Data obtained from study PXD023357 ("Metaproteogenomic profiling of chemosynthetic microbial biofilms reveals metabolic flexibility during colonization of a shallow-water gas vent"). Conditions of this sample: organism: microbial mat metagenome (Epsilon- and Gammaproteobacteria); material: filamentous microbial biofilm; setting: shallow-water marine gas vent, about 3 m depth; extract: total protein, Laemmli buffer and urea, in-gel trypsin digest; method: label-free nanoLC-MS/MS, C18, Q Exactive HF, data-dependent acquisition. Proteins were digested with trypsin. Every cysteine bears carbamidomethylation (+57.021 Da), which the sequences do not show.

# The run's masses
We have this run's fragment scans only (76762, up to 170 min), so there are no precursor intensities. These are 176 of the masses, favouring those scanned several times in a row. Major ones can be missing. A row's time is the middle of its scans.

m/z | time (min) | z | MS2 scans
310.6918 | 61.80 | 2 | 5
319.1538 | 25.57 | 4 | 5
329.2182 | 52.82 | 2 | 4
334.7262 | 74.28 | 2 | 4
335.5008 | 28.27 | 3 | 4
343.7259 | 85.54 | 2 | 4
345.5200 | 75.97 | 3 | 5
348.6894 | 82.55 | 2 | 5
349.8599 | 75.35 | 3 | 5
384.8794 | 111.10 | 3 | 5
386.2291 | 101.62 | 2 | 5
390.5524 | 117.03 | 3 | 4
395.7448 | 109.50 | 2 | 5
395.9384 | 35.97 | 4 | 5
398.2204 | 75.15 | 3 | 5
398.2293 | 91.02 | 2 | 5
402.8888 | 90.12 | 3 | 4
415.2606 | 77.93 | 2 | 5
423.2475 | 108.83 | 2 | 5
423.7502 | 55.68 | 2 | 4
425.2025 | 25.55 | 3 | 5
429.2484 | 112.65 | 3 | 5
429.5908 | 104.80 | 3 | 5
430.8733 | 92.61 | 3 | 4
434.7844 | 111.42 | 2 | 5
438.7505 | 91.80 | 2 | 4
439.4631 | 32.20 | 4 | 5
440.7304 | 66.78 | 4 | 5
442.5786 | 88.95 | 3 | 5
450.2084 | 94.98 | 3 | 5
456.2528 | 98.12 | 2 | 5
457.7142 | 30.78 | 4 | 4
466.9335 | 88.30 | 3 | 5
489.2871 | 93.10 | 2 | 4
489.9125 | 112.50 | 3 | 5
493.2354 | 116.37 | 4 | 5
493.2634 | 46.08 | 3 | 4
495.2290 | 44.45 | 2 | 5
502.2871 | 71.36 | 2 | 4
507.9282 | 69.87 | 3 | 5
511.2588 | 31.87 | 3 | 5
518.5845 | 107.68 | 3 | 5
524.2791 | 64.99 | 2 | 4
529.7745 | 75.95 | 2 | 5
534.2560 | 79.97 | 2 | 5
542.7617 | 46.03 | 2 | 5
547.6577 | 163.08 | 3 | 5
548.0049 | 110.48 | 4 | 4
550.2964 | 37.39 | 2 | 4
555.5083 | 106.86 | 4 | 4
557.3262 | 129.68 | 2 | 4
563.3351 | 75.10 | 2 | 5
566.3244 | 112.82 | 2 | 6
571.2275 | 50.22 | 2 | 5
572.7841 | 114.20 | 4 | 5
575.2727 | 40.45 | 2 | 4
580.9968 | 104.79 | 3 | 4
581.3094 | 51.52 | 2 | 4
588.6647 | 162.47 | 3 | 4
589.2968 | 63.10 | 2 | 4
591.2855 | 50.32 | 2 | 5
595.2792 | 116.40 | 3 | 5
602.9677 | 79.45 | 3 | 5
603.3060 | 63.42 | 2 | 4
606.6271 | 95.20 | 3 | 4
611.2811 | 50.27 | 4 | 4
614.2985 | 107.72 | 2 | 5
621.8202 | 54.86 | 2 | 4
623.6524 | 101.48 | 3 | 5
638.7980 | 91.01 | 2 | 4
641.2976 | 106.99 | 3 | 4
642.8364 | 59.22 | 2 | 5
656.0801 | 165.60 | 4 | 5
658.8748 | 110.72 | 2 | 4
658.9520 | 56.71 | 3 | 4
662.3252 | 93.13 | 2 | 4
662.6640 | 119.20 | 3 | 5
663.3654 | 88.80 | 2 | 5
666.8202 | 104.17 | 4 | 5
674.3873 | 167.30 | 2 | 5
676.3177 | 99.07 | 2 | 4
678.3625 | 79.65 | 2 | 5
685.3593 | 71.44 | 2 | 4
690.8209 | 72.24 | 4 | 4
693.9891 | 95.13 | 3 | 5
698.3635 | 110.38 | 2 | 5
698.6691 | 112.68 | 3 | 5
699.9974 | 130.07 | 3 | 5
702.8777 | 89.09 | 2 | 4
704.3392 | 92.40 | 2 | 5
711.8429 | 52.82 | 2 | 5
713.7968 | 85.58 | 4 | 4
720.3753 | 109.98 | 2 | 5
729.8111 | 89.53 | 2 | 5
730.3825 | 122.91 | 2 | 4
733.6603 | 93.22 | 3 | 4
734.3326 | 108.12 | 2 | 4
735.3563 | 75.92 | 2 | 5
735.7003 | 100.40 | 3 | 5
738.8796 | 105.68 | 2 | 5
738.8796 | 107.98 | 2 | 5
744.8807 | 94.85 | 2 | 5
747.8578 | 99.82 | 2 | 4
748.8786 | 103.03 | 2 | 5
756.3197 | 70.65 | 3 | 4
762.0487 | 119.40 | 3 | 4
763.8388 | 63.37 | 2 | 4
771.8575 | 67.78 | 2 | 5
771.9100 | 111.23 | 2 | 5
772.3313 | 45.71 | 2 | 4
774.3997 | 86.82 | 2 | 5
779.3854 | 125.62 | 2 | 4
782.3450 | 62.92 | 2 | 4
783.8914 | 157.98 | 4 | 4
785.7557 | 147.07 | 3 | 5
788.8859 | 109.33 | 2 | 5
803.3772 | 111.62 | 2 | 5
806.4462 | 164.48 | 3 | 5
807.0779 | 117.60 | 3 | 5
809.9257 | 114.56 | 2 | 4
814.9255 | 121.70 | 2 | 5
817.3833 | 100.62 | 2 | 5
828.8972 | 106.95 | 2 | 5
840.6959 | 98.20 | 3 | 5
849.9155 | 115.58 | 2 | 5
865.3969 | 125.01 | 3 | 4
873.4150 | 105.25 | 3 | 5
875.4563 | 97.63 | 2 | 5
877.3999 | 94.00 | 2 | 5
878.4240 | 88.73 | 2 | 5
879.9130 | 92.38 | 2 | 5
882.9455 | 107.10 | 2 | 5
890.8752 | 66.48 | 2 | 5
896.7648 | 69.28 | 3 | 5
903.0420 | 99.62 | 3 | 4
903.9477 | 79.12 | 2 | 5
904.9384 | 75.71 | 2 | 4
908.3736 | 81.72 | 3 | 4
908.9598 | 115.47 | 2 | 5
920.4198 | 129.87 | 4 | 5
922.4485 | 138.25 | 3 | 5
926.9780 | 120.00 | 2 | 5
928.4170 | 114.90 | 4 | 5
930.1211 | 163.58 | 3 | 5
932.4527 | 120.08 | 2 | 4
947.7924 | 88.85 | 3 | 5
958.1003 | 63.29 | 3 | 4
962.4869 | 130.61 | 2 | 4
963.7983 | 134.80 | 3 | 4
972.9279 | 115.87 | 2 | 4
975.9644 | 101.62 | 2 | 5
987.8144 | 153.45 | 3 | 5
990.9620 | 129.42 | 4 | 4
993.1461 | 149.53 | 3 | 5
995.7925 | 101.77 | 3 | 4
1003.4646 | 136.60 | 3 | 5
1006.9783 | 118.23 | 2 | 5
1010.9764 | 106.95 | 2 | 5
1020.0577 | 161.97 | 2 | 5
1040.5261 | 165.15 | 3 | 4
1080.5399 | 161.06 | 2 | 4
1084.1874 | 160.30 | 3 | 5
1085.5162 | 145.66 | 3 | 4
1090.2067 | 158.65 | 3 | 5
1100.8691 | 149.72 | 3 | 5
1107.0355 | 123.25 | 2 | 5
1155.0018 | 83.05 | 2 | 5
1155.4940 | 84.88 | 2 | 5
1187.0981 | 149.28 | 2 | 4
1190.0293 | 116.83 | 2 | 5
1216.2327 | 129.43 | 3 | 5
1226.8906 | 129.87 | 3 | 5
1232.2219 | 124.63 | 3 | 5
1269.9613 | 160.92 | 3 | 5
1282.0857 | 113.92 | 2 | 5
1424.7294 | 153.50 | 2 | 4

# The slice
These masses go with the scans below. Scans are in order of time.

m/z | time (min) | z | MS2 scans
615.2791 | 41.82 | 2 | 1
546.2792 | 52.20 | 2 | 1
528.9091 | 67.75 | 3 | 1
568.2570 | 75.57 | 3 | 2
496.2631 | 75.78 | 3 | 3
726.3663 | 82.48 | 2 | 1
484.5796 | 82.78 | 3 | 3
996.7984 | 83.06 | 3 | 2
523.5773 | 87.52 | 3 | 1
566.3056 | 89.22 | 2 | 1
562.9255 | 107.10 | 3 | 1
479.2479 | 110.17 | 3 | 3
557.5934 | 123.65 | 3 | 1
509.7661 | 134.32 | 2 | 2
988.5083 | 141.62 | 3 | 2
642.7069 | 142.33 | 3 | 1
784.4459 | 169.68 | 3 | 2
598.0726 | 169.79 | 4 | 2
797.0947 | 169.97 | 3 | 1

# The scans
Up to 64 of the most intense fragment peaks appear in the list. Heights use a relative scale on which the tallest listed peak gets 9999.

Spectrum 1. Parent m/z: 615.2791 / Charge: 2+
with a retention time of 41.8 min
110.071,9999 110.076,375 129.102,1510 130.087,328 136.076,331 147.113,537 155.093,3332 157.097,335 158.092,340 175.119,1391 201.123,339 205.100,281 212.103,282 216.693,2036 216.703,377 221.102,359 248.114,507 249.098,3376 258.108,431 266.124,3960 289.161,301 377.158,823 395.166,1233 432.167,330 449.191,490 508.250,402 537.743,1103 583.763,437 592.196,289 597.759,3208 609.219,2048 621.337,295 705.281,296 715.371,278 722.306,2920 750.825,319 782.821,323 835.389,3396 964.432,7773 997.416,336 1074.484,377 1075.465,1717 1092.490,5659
Hits:
1) HQEILCCNR | firm, 99%
Ions assigned:
110.07,immonium H
158.09,y1-NH3+
175.12,y1+
248.11,b2-H2O+
249.10,b2-NH3+
258.11,int(QE)
266.12,b2+
289.16,y2+
377.16,b3-H2O+
395.17,b3+
432.17,y3-NH3+
449.19,y3+
508.25,b4+
537.74,y8-H2O++
592.20,y4-NH3+
609.22,y4+
621.34,b5+
705.28,y5-NH3+
722.31,y5+
835.39,y6+
964.43,y7+
1074.48,y8-H2O+
1075.47,y8-NH3+
1092.49,y8+

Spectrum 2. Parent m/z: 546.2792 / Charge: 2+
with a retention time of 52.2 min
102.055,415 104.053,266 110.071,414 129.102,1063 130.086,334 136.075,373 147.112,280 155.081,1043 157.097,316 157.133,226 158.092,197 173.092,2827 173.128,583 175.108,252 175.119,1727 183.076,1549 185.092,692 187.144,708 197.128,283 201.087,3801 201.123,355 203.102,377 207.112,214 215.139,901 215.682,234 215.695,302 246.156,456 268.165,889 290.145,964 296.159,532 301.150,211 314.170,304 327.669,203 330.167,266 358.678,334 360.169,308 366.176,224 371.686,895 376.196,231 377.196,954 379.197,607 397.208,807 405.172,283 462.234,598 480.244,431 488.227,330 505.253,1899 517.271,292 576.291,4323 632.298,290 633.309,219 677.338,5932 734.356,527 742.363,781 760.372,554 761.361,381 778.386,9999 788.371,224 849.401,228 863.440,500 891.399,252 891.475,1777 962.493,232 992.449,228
Hits:
1) EAITTAQMAR | firm, 99%
Ions assigned:
102.06,a1+
104.05,immonium M
158.09,y1-NH3+
173.09,a2+
175.11,int(TT-CO)
175.12,y1+
183.08,b2-H2O+
185.09,int(TT-H2O)
187.14,int(IT-CO)
197.13,int(IT-H2O)
201.09,b2+
203.10,int(TT)
215.14,int(IT)
246.16,y2+
296.16,b3-H2O+
301.15,int(TAQ)
314.17,b3+
330.17,y6-H2O++
360.17,y3-NH3+
377.20,y3+
397.21,b4-H2O+
488.23,y4-NH3+
505.25,y4+
576.29,y5+
677.34,y6+
760.37,y7-H2O+
761.36,y7-NH3+
778.39,y7+
891.48,y8+

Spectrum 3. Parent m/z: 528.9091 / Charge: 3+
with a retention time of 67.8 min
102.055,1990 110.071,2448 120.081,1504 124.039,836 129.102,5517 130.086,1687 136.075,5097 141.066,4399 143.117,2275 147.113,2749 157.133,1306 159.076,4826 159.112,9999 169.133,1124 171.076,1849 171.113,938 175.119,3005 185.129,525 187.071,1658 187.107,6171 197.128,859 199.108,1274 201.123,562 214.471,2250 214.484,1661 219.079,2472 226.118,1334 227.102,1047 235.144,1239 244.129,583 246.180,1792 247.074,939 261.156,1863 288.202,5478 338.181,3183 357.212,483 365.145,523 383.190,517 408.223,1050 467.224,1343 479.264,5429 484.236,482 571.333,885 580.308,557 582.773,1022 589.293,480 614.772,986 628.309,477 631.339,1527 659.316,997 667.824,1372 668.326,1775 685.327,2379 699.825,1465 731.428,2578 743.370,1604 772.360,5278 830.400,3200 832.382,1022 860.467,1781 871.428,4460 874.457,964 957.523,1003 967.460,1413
Hits:
1) GEGIM[Oxidation]NHSYLEYR | firm, 99%
Ions assigned:
102.06,immonium E
110.07,immonium H
136.08,immonium Y
159.08,a2+
175.12,y1+
187.07,b2+
338.18,y2+
467.22,y3+
484.24,y7++
580.31,y4+
582.77,y9-CH4SO++
614.77,y9++
667.82,y11-CH4SO++
668.33,y11-CH4SO++ isotope
699.83,y11++
743.37,y5+
830.40,y6+
967.46,y7+

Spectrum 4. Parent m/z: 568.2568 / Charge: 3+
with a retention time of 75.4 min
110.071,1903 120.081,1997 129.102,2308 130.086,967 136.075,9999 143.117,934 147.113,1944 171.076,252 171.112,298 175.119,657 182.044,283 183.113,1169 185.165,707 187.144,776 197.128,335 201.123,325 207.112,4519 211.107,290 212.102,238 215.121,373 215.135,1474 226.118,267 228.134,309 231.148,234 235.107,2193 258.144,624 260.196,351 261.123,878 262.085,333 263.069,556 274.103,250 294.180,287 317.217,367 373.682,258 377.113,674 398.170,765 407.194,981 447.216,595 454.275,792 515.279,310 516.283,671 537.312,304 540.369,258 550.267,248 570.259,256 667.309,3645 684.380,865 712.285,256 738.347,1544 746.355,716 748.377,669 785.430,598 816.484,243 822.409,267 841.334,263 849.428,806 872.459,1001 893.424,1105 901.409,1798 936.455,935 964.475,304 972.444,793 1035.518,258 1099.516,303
Hits:
1) LNDM[Oxidation]NYSTFM[Oxidation]HGLK | firm, 99%
Ions assigned:
110.07,immonium H
120.08,immonium F
129.10,y1-H2O+
130.09,y1-NH3+
136.08,immonium Y
147.11,y1+
211.11,b2-NH3+
228.13,b2+
260.20,y2+
317.22,y3+
377.11,int(NDM[Oxidation])
454.28,y4+
537.31,y5-CH4SO+
550.27,y9++
684.38,y6-CH4SO+
748.38,y6+
785.43,y7-CH4SO+
849.43,y7+
872.46,y8-CH4SO+
936.46,y8+
1035.52,y9-CH4SO+
1099.52,y9+

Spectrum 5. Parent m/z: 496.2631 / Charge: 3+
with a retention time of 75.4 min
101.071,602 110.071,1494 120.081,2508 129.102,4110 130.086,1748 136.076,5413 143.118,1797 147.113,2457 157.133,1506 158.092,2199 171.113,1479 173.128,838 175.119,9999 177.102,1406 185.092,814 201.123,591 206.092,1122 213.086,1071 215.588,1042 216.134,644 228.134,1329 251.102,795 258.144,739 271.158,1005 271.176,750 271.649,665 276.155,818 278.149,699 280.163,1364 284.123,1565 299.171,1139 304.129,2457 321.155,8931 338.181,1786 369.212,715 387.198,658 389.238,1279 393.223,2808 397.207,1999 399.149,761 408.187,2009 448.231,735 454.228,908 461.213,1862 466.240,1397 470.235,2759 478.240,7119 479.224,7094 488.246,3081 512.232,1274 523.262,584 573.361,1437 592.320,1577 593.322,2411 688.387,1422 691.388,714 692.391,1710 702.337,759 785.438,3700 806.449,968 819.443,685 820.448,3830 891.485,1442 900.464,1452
Hits:
1) SKGNTVDPDALIEK | fair, 80%
2) SKGNTVDPDAIIEK | speculative, 20%
Ions assigned, assuming the first:
129.10,y1-H2O+
130.09,y1-NH3+
147.11,y1+
216.13,b2+
258.14,y2-H2O+
276.16,y2+
284.12,int(PDA)
387.20,b4+
389.24,y3+
393.22,y7++
397.21,int(PDAL)
399.15,int(DPDA)
470.24,b5-H2O+
488.25,b5+
573.36,y5+
688.39,y6+
702.34,b7+
785.44,y7+
900.46,y8+

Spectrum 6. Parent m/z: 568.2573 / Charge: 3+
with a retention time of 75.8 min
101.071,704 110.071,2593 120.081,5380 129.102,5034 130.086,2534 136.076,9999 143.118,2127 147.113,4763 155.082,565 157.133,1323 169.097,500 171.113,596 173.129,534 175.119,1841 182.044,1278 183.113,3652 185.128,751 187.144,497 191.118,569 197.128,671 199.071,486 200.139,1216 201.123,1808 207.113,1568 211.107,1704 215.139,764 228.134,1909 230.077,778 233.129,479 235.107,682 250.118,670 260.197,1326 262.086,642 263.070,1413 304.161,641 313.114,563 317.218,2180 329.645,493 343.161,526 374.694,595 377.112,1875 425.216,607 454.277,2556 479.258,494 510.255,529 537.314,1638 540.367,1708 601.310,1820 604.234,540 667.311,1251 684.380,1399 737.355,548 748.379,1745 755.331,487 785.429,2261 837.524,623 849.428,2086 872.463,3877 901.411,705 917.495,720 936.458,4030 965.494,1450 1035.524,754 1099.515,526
Same precursor as scan 4 and at about the same time. Shared peaks include scan 4's y1+, y2+, y3+, y4+, y6+, y7+, y8+ and y9+.
Hits:
1) LNDM[Oxidation]NYSTFM[Oxidation]HGLK | firm, 99%
Ions assigned:
110.07,immonium H
120.08,immonium F
129.10,y1-H2O+
130.09,y1-NH3+
136.08,immonium Y
143.12,int(GL-CO)
147.11,y1+
171.11,int(GL)
200.14,a2+
211.11,b2-NH3+
228.13,b2+
230.08,int(ND)
260.20,y2+
262.09,int(M[Oxidation]N)
263.07,int(DM[Oxidation])
317.22,y3+
343.16,b3+
374.69,y6++
377.11,int(NDM[Oxidation])
425.22,y7++
454.28,y4+
537.31,y5-CH4SO+
601.31,y5+
604.23,b5+
684.38,y6-CH4SO+
748.38,y6+
785.43,y7-CH4SO+
849.43,y7+
872.46,y8-CH4SO+
936.46,y8+
1035.52,y9-CH4SO+
1099.52,y9+

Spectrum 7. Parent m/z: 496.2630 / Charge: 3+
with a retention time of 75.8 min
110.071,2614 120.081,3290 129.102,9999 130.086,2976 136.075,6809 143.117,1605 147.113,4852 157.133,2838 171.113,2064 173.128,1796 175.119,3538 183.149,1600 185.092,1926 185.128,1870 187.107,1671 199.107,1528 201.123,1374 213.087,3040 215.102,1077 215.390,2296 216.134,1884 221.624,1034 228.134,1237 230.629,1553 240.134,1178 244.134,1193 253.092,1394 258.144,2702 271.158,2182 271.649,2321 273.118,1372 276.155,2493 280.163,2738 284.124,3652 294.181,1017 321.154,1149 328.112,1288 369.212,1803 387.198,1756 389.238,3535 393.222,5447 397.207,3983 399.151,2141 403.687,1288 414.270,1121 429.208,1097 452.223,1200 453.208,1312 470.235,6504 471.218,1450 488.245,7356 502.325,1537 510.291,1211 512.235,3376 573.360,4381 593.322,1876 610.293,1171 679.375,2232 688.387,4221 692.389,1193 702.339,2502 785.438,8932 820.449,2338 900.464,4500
Hits:
1) SKGNTVDPDALIEK | fair, 80%
2) SKGNTVDPDAIIEK | speculative, 20%
Ions assigned, assuming the first:
129.10,y1-H2O+
130.09,y1-NH3+
147.11,y1+
157.13,int(AL-CO)
173.13,int(TV-CO)
185.09,int(DP-CO)
185.13,int(AL)
187.11,int(VD-CO)
199.11,b2-NH3+
201.12,int(TV)
213.09,int(DP)
215.10,int(VD)
216.13,b2+
258.14,y2-H2O+
273.12,int(GNT)
276.16,y2+
284.12,int(PDA)
328.11,int(DPD)
387.20,b4+
389.24,y3+
393.22,y7++
397.21,int(PDAL)
399.15,int(DPDA)
470.24,b5-H2O+
471.22,b5-NH3+
488.25,b5+
502.33,y4+
510.29,int(PDALI)
573.36,y5+
688.39,y6+
702.34,b7+
785.44,y7+
900.46,y8+

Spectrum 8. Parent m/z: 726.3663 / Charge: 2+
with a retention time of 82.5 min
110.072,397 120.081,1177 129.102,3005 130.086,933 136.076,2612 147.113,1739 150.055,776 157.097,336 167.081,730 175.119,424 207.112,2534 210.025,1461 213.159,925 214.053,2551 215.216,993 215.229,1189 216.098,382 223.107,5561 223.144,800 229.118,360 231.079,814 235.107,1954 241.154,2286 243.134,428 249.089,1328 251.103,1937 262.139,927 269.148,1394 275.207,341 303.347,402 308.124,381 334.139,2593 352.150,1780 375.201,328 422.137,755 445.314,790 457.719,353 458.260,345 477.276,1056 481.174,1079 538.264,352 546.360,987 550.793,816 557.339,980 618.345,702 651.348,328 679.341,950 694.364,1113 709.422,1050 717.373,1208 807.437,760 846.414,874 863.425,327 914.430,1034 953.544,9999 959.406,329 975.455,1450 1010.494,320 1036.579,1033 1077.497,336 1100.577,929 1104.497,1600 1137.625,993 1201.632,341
Hits:
1) SYTM[Oxidation]PFYTGLKK | firm, 99%
Ions assigned:
120.08,immonium F
129.10,y1-H2O+
130.09,y1-NH3+
136.08,immonium Y
147.11,y1+
223.11,a2+
231.08,int(TM[Oxidation]-H2O)
249.09,int(TM[Oxidation])
251.10,b2+
275.21,y2+
334.14,b3-H2O+
352.15,b3+
445.31,y4+
477.28,y8++
481.17,b4-H2O+
546.36,y5+
550.79,y9++
679.34,int(PFYTGL)
694.36,precursor-CH4SO++
709.42,y6+
953.54,y8+
1036.58,y9-CH4SO+
1100.58,y9+
1137.63,y10-CH4SO+
1201.63,y10+
Further peaks fit a co-eluting peptide: FVQYPGDDNALGR, 2+, precursor 726.35. Ions: y1+ 175.12, b3+ 375.20, b4+ 538.26, y9+ 914.43, y10+ 1077.50

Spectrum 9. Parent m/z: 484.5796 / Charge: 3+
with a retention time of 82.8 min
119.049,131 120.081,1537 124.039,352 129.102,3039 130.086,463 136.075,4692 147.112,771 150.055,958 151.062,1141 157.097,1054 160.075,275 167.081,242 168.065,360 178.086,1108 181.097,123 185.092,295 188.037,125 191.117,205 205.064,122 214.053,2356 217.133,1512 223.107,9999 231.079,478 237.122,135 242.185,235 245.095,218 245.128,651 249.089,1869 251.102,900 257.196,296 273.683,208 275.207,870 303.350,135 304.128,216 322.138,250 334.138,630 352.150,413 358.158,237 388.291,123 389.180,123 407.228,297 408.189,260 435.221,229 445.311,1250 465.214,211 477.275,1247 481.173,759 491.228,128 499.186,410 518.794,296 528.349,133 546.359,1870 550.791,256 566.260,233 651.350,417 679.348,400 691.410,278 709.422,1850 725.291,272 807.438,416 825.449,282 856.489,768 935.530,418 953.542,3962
Same neutral mass as scan 8, in a different charge state and at about the same time. Recurring here: scan 8's y1+, y2+, y4+, y5+, y6+, y8+, y8++ and y9++.
Hits:
1) SYTM[Oxidation]PFYTGLKK | firm, 99%
Ions assigned:
120.08,immonium F
129.10,y1-H2O+
130.09,y1-NH3+
136.08,immonium Y
147.11,y1+
217.13,int(PF-CO)
223.11,a2+
231.08,int(TM[Oxidation]-H2O)
242.19,int(LK)
245.10,int(M[Oxidation]P)
245.13,int(PF)
249.09,int(TM[Oxidation])
251.10,b2+
257.20,y2-H2O+
273.68,y5++
275.21,y2+
304.13,int(YTG-H2O)
322.14,int(YTG)
334.14,b3-H2O+
352.15,b3+
388.29,y3+
408.19,int(PFY)
435.22,int(YTGL)
445.31,y4+
477.28,y8++
481.17,b4-H2O+
499.19,b4+
518.79,y9-CH4SO++
528.35,y5-H2O+
546.36,y5+
550.79,y9++
566.26,int(PFYTG)
679.35,int(PFYTGL)
691.41,y6-H2O+
709.42,y6+
725.29,b6-H2O+
856.49,y7+
935.53,y8-H2O+
953.54,y8+

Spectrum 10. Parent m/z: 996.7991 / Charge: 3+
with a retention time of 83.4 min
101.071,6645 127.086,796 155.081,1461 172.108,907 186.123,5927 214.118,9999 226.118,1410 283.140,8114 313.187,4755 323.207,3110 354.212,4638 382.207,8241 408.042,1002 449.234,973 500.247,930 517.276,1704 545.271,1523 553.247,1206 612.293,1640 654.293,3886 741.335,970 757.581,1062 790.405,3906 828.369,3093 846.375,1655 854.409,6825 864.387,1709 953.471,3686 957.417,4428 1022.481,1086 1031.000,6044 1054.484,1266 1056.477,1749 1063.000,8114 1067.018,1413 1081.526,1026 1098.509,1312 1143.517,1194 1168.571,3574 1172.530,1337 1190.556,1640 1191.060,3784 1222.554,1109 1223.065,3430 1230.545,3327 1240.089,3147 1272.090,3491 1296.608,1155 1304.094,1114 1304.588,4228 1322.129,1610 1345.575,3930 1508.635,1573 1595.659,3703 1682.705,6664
Hits:
1) GPQVYTMAPPKEEM[Dioxidation]TQSQVSITCM[Oxidation]VK | speculative, 25%
2) GPQVYTM[Dioxidation]APPKEEMTQSQVSITCM[Oxidation]VK | speculative, 10%
Ions assigned, assuming the first:
101.07,immonium Q
127.09,a2+
155.08,b2+
283.14,b3+
323.21,int(PPK)
354.21,a4+
382.21,b4+
517.28,a5+
545.27,b5+
553.25,y4+
654.29,y5+
854.41,y7+
953.47,y8+
1022.48,y17++
1081.53,y9+
1168.57,y10+
1190.56,y21-CH4SO++
1191.06,y21-CH4SO++ isotope
1222.55,y21++
1272.09,y22-CH4SO++
1296.61,y11+
1304.09,y22++

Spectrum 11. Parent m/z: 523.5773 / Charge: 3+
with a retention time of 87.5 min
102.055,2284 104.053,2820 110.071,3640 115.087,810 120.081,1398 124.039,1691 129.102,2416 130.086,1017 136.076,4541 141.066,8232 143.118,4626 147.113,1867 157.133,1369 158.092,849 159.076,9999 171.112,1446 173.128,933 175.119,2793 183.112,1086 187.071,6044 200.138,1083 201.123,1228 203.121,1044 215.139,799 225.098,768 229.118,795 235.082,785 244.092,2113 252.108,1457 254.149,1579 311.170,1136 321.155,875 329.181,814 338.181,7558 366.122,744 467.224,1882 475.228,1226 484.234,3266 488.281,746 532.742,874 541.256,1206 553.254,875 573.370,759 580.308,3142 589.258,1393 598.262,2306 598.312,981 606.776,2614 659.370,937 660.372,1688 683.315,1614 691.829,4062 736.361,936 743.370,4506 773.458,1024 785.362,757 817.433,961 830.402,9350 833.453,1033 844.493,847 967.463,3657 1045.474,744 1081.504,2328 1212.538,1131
Against scan 3, the neutral mass is about 16.00 Da lighter. The peaks in common include scan 3's y1+, y2+, y3+, y4+, y5+, y6+, y7+ and y7++. Moved by the same mass, divided by the ion's charge: scan 3's y9++ to 606.78, y11++ to 691.83.
Hits:
1) GEGIMNHSYLEYR | firm, 99%
Ions assigned:
102.06,immonium E
104.05,immonium M
110.07,immonium H
136.08,immonium Y
143.12,int(GI-CO)
158.09,y1-NH3+
159.08,a2+
171.11,int(GI)
175.12,y1+
187.07,b2+
225.10,int(HS)
244.09,b3+
252.11,int(NH)
321.16,y2-NH3+
338.18,y2+
467.22,y3+
475.23,y7-H2O++
484.23,y7++
532.74,y8-NH3++
541.26,y8++
580.31,y4+
598.26,y9-NH3++
606.78,y9++
683.32,y11-NH3++
691.83,y11++
743.37,y5+
830.40,y6+
967.46,y7+
1081.50,y8+
1212.54,y9+

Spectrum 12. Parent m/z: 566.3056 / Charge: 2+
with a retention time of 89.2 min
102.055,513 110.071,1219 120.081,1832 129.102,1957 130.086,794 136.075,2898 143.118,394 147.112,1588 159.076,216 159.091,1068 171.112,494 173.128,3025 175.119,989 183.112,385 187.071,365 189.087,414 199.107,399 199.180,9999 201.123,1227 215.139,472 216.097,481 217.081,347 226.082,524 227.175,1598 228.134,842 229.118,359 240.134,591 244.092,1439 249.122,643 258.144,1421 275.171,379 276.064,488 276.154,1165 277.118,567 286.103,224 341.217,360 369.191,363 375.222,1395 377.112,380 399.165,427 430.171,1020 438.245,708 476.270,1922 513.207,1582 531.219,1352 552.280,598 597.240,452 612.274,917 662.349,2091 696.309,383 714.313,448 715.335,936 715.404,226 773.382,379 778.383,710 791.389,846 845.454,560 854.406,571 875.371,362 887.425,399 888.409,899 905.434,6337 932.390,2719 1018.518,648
Hits:
1) LINEWTVEK | firm, 99%
Ions assigned:
102.06,immonium E
129.10,y1-H2O+
130.09,y1-NH3+
147.11,y1+
159.09,immonium W
173.13,int(TV-CO)
183.11,int(TV-H2O)
199.18,a2+
201.12,int(TV)
216.10,int(NE-CO)
226.08,int(NE-H2O)
227.18,b2+
228.13,int(IN)
229.12,int(VE)
244.09,int(NE)
258.14,y2-H2O+
276.15,y2+
341.22,b3+
375.22,y3+
430.17,int(NEW)
476.27,y4+
531.22,int(NEWT)
662.35,y5+
773.38,y6-H2O+
791.39,y6+
887.43,y7-H2O+
888.41,y7-NH3+
905.43,y7+
1018.52,y8+

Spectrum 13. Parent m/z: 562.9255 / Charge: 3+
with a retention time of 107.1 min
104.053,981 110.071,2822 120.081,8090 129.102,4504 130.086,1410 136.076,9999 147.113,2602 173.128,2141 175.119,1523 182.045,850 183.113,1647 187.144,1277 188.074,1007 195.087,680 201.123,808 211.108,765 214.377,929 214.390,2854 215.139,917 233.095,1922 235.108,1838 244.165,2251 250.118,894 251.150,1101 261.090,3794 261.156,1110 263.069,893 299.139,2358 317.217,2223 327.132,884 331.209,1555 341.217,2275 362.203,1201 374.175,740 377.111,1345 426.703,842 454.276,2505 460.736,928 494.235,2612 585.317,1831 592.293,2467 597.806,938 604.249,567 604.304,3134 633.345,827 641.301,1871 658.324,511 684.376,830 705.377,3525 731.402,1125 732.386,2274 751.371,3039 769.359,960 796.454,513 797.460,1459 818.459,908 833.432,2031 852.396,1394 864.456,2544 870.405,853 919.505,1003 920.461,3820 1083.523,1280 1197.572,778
Relative to scan 4, the neutral mass is about 15.99 Da lighter. Recurring here: that scan's y1+, y3+ and y4+. Moved by the same mass: that scan's y6+ to 732.39, y7+ to 833.43, y8+ to 920.46, y9+ to 1083.52.
Hits:
1) LNDM[Oxidation]NYSTFMHGLK | firm, 99%
Ions assigned:
104.05,immonium M
110.07,immonium H
120.08,immonium F
129.10,y1-H2O+
130.09,y1-NH3+
136.08,immonium Y
147.11,y1+
211.11,b2-NH3+
317.22,y3+
377.11,int(NDM[Oxidation])
454.28,y4+
460.74,y8++
585.32,y5+
732.39,y6+
833.43,y7+
920.46,y8+
1083.52,y9+
1197.57,y10+
Further peaks fit a co-eluting peptide: HLENFQTIITETNK, 3+, precursor 563.29. Ions: b2+ 251.15, y2+ 261.16, y3+ 362.20, b4+ 494.24, y5+ 592.29, b5+ 641.30, y6+ 705.38, b6+ 769.36, y7+ 818.46, b7+ 870.41, y8+ 919.51

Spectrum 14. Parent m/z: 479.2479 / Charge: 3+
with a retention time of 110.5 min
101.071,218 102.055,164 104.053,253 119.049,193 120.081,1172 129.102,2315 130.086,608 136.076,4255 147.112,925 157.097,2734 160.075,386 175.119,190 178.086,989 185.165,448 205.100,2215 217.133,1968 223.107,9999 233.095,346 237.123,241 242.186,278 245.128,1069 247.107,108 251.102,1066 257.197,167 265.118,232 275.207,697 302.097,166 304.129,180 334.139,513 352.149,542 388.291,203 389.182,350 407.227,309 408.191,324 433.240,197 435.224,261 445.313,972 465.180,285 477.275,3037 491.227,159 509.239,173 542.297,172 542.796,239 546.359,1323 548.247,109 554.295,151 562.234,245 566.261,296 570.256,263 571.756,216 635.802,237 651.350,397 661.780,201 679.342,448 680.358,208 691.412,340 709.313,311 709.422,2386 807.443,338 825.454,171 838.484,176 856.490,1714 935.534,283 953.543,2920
Compared with scan 9, the neutral mass is about 16.00 Da lighter. Recurring here: scan 9's y2+, y3+, y4+, y5+, y6+, y7+, y8+ and y8++. Shifted by that mass, divided by the ion's charge: that scan's y9++ to 542.80.
Hits:
1) SYTMPFYTGLKK | firm, 99%
Ions assigned:
104.05,immonium M
120.08,immonium F
129.10,y1-H2O+
130.09,y1-NH3+
136.08,immonium Y
147.11,y1+
217.13,int(PF-CO)
223.11,a2+
233.10,b2-H2O+
237.12,int(YT-CO)
242.19,int(LK)
245.13,int(PF)
247.11,int(YT-H2O)
251.10,b2+
257.20,y2-H2O+
265.12,int(YT)
275.21,y2+
334.14,b3-H2O+
352.15,b3+
388.29,y3+
408.19,int(PFY)
435.22,int(YTGL)
445.31,y4+
465.18,b4-H2O+
477.28,y8++
509.24,int(PFYT)
542.80,y9++
546.36,y5+
562.23,b5-H2O+
566.26,int(PFYTG)
679.34,int(PFYTGL)
691.41,y6-H2O+
709.42,y6+
838.48,y7-H2O+
856.49,y7+
935.53,y8-H2O+
953.54,y8+

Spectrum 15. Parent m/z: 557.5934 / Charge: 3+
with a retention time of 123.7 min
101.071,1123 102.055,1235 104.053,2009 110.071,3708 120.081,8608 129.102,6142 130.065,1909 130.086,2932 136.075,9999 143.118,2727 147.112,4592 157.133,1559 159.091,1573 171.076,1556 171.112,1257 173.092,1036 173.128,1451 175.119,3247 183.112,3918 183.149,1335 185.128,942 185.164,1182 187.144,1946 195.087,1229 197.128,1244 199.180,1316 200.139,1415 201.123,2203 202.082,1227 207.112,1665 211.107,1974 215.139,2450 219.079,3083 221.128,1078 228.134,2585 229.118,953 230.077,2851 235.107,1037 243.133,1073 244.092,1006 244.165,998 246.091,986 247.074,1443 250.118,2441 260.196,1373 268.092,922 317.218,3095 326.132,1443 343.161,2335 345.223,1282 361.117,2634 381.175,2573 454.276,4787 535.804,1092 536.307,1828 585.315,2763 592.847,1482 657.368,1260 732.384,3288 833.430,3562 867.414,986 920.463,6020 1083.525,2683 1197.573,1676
Compared with scan 13, the neutral mass is about 16.00 Da lighter. The peaks in common include that scan's y3+, y4+, y5+, y6+, y7+, y8+, y9+ and y10+.
Hits:
1) LNDMNYSTFMHGLK | firm, 99%
Ions assigned:
104.05,immonium M
110.07,immonium H
120.08,immonium F
129.10,y1-H2O+
130.09,y1-NH3+
136.08,immonium Y
143.12,int(GL-CO)
147.11,y1+
171.11,int(GL)
195.09,int(HG)
200.14,a2+
202.08,int(ND-CO)
211.11,b2-NH3+
219.08,int(DM-CO)
228.13,b2+
230.08,int(ND)
246.09,int(MN)
247.07,int(DM)
260.20,y2+
317.22,y3+
326.13,b3-NH3+
343.16,b3+
361.12,int(NDM)
454.28,y4+
585.32,y5+
732.38,y6+
833.43,y7+
920.46,y8+
1083.53,y9+
1197.57,y10+

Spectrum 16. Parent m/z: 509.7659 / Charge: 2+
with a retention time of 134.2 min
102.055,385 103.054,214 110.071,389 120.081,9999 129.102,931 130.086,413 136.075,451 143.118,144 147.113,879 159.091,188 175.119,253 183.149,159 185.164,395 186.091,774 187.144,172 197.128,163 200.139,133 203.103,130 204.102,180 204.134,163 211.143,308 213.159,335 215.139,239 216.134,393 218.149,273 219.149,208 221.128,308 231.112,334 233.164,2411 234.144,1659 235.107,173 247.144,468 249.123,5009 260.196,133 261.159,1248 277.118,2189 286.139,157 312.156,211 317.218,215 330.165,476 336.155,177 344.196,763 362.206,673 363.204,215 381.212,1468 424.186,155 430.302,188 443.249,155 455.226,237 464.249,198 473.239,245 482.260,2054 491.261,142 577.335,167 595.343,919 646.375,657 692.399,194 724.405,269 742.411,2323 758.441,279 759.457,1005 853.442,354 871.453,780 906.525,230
Hits:
1) FEFLTFSK | firm, 99%
Ions assigned:
102.06,immonium E
120.08,immonium F
129.10,y1-H2O+
130.09,y1-NH3+
147.11,y1+
187.14,int(LT-CO)
197.13,int(LT-H2O)
215.14,int(LT)
216.13,y2-H2O+
233.16,int(FL-CO)
234.14,y2+
235.11,int(FS)
249.12,a2+
261.16,int(FL)
277.12,b2+
336.16,int(TFS)
344.20,int(FLT-H2O)
362.21,int(FLT)
363.20,y3-H2O+
381.21,y3+
424.19,b3+
464.25,y4-H2O+
482.26,y4+
577.34,y5-H2O+
595.34,y5+
724.41,y6-H2O+
742.41,y6+
853.44,y7-H2O+
871.45,y7+

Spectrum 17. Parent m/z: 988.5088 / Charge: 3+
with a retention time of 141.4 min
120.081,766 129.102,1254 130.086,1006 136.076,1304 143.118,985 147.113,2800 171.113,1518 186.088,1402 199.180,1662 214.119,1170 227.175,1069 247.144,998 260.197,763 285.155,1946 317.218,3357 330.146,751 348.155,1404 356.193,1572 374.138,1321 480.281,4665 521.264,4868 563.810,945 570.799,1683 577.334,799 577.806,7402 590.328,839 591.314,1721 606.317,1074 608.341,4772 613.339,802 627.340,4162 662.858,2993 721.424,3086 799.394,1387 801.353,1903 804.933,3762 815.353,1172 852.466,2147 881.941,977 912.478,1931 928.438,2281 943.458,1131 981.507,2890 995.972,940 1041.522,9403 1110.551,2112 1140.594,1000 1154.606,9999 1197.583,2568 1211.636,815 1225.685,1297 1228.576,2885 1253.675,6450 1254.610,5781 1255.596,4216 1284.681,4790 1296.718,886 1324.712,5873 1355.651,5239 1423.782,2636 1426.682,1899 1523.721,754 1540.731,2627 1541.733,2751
Hits: no reliable match

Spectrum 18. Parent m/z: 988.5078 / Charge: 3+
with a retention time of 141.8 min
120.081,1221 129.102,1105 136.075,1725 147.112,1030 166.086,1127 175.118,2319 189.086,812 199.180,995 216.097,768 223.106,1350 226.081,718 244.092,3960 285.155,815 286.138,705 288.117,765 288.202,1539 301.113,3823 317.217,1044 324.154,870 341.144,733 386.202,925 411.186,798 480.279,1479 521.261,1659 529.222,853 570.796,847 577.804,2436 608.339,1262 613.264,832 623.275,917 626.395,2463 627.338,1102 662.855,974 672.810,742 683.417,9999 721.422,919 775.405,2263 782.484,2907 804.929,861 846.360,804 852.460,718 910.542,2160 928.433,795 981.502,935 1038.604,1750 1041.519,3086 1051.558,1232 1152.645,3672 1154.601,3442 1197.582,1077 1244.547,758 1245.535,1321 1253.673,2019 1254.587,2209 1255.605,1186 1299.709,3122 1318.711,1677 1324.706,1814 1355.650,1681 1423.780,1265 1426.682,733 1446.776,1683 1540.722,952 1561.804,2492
Hits: unknown

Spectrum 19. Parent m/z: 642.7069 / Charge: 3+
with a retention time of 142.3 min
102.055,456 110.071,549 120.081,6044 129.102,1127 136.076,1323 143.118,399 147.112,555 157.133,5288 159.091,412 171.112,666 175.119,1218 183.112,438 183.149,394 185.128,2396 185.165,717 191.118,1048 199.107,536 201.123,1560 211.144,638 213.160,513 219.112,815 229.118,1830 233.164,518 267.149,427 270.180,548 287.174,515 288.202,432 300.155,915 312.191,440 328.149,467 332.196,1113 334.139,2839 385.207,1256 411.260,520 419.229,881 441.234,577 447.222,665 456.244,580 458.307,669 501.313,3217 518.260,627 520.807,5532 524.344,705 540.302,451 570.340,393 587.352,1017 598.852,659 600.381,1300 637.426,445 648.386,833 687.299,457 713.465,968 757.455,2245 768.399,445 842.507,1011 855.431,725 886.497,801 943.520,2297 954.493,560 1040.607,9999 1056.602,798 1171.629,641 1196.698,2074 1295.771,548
Hits:
1) AIFADIVGVPTELVPTKR | firm, 99%
Ions assigned:
102.06,immonium E
120.08,immonium F
157.13,a2+
171.11,int(PT-CO)
175.12,y1+
185.13,b2+
185.17,int(IV-CO)
191.12,int(FA-CO)
199.11,int(PT)
201.12,int(DI-CO)
213.16,int(IV)
219.11,int(FA)
229.12,int(DI)
270.18,int(IVG)
300.16,int(ADI)
328.15,int(PTE)
332.20,b3+
334.14,int(FAD)
385.21,int(DIVG)
411.26,int(LVPT)
441.23,int(PTEL)
447.22,int(IFAD)
501.31,y4+
518.26,b5+
520.81,y9++
540.30,int(PTELV)
570.34,y10++
598.85,y11++
600.38,y5+
648.39,y12++
713.47,y6+
842.51,y7+
886.50,b9+
1040.61,y9+
1196.70,y11+
1295.77,y12+

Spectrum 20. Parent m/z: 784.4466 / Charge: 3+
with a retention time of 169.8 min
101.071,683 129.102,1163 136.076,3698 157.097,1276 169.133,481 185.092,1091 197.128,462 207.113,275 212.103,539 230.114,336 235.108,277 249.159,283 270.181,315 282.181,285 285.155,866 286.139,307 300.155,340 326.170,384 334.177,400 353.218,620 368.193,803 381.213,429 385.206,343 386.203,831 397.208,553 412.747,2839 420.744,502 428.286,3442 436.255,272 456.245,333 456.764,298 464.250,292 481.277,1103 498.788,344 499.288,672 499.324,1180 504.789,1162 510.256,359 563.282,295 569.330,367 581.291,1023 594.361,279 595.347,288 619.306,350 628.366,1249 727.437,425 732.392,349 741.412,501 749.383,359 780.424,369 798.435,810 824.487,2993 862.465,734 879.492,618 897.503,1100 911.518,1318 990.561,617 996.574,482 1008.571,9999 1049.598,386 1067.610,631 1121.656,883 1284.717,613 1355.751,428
Hits:
1) GVQTLLDAVVAYLPSPVEAPAIK | firm, 99%
Ions assigned:
101.07,immonium Q
129.10,a2+
136.08,immonium Y
157.10,b2+
169.13,int(PV-CO)
185.09,int(PS)
197.13,int(PV)
207.11,int(AY-CO)
212.10,int(QT-H2O)
230.11,int(QT)
235.11,int(AY)
270.18,int(AVV)
282.18,int(PAI)
285.16,b3+
286.14,int(DAV)
300.16,int(LDA)
326.17,int(PVE)
334.18,int(VAY)
353.22,int(APAI)
368.19,b4-H2O+
381.21,int(PSPV)
385.21,int(DAVV)
386.20,b4+
397.21,int(PVEA)
412.75,y8++
428.29,y4+
481.28,b5-H2O+
499.29,b5+
499.32,y5+
504.79,y10++
510.26,int(PSPVE)
581.29,int(PSPVEA)
594.36,b6-H2O+
595.35,b6-NH3+
628.37,y6+
727.44,y7+
780.42,b8-H2O+
798.44,b8+
824.49,y8+
879.49,b9-H2O+
897.50,b9+
911.52,y9+
990.56,y10-H2O+
996.57,b10+
1008.57,y10+
1049.60,b11-H2O+
1067.61,b11+
1121.66,y11+
1284.72,y12+
1355.75,y13+

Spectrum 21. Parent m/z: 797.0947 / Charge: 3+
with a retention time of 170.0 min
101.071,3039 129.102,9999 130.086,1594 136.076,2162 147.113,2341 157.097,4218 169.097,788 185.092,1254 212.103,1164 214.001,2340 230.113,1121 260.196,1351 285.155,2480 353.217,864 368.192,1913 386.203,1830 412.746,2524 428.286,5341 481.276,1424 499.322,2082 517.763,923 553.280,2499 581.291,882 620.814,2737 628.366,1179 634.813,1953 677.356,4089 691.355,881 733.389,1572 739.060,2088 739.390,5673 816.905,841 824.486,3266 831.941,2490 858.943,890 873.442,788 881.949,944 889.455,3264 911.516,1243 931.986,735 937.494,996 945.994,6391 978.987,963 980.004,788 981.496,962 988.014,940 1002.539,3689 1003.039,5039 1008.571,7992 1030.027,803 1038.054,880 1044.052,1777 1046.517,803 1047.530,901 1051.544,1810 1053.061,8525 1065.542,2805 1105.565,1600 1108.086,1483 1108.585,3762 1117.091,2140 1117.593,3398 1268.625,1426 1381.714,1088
Relative to scan 20, the neutral mass is about 37.94 Da heavier. Shared peaks include scan 20's b4+, y4+, y5+, y6+, y8+, y8++, y9+ and y10+. Moved by the same mass: that scan's b11+ to 1105.57.
Hits:
1) GVQTLLDAVVAYLPSPVEAPAIK with a calcium ion in place of two protons (+37.947 Da); the site is not settled | good, 90%
Ions assigned:
101.07,immonium Q
129.10,a2+
130.09,y1-NH3+
136.08,immonium Y
147.11,y1+
157.10,b2+
169.10,int(AP)
185.09,int(PS)
212.10,int(QT-H2O)
230.11,int(QT)
260.20,y2+
285.16,b3+
353.22,int(APAI)
368.19,b4-H2O+
386.20,b4+
412.75,y8++
428.29,y4+
481.28,b5-H2O+
499.32,y5+
581.29,int(PSPVEA)
628.37,y6+
824.49,y8+
889.46,y17++
911.52,y9+
945.99,y18++
1002.54,y19++
1003.04,y19++ isotope
1008.57,y10+
1044.05,y20-H2O++
1053.06,y20++
1105.57,b11+
1108.09,y21-H2O++
1108.59,y21-NH3++
1117.09,y21++
1117.59,y21++ isotope
1268.63,b12+

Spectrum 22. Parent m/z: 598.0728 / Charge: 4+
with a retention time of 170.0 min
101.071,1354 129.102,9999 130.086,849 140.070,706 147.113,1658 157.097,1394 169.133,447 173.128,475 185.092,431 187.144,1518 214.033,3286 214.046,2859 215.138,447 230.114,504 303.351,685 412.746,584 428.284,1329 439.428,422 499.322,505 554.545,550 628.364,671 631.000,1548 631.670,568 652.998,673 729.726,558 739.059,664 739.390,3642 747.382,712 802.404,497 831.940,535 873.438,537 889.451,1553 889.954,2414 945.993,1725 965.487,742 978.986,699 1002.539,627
Hits:
1) GVQTLLDAVVAYLPSPVEAPAIK + a calcium ion in place of two protons (+37.947 Da) (site open) | tentative, 40%
Ions assigned:
101.07,immonium Q
129.10,a2+
130.09,y1-NH3+
147.11,y1+
157.10,b2+
185.09,int(PS)
187.14,int(TL-CO)
215.14,int(TL)
230.11,int(QT)
412.75,y8++
428.28,y4+
499.32,y5+
628.36,y6+
889.45,y17++
889.95,y17++ isotope
945.99,y18++
1002.54,y19++

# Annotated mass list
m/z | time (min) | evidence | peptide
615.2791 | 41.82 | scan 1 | HQEILCCNR
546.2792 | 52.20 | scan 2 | EAITTAQMAR
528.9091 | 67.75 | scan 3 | GEGIM[Oxidation]NHSYLEYR
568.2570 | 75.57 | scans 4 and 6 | LNDM[Oxidation]NYSTFM[Oxidation]HGLK
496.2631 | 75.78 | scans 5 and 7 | SKGNTVDPDALIEK (I or L uncertain)
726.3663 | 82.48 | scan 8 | SYTM[Oxidation]PFYTGLKK
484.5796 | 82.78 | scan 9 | SYTM[Oxidation]PFYTGLKK
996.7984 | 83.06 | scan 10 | GPQVYTMAPPKEEM[Dioxidation]TQSQVSITCM[Oxidation]VK (only a guess)
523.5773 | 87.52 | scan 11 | GEGIMNHSYLEYR
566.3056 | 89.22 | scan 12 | LINEWTVEK
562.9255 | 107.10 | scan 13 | LNDM[Oxidation]NYSTFMHGLK
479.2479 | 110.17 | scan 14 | SYTMPFYTGLKK
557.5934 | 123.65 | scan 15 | LNDMNYSTFMHGLK
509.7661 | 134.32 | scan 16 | FEFLTFSK
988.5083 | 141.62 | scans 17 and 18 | no label
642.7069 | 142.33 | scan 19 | AIFADIVGVPTELVPTKR
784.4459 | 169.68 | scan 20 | GVQTLLDAVVAYLPSPVEAPAIK
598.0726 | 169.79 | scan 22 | GVQTLLDAVVAYLPSPVEAPAIK + a calcium ion in place of two protons (+37.947 Da) (site open) (only a guess)
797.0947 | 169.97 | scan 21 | GVQTLLDAVVAYLPSPVEAPAIK and a calcium ion in place of two protons (+37.947 Da), position not fixed by the fragments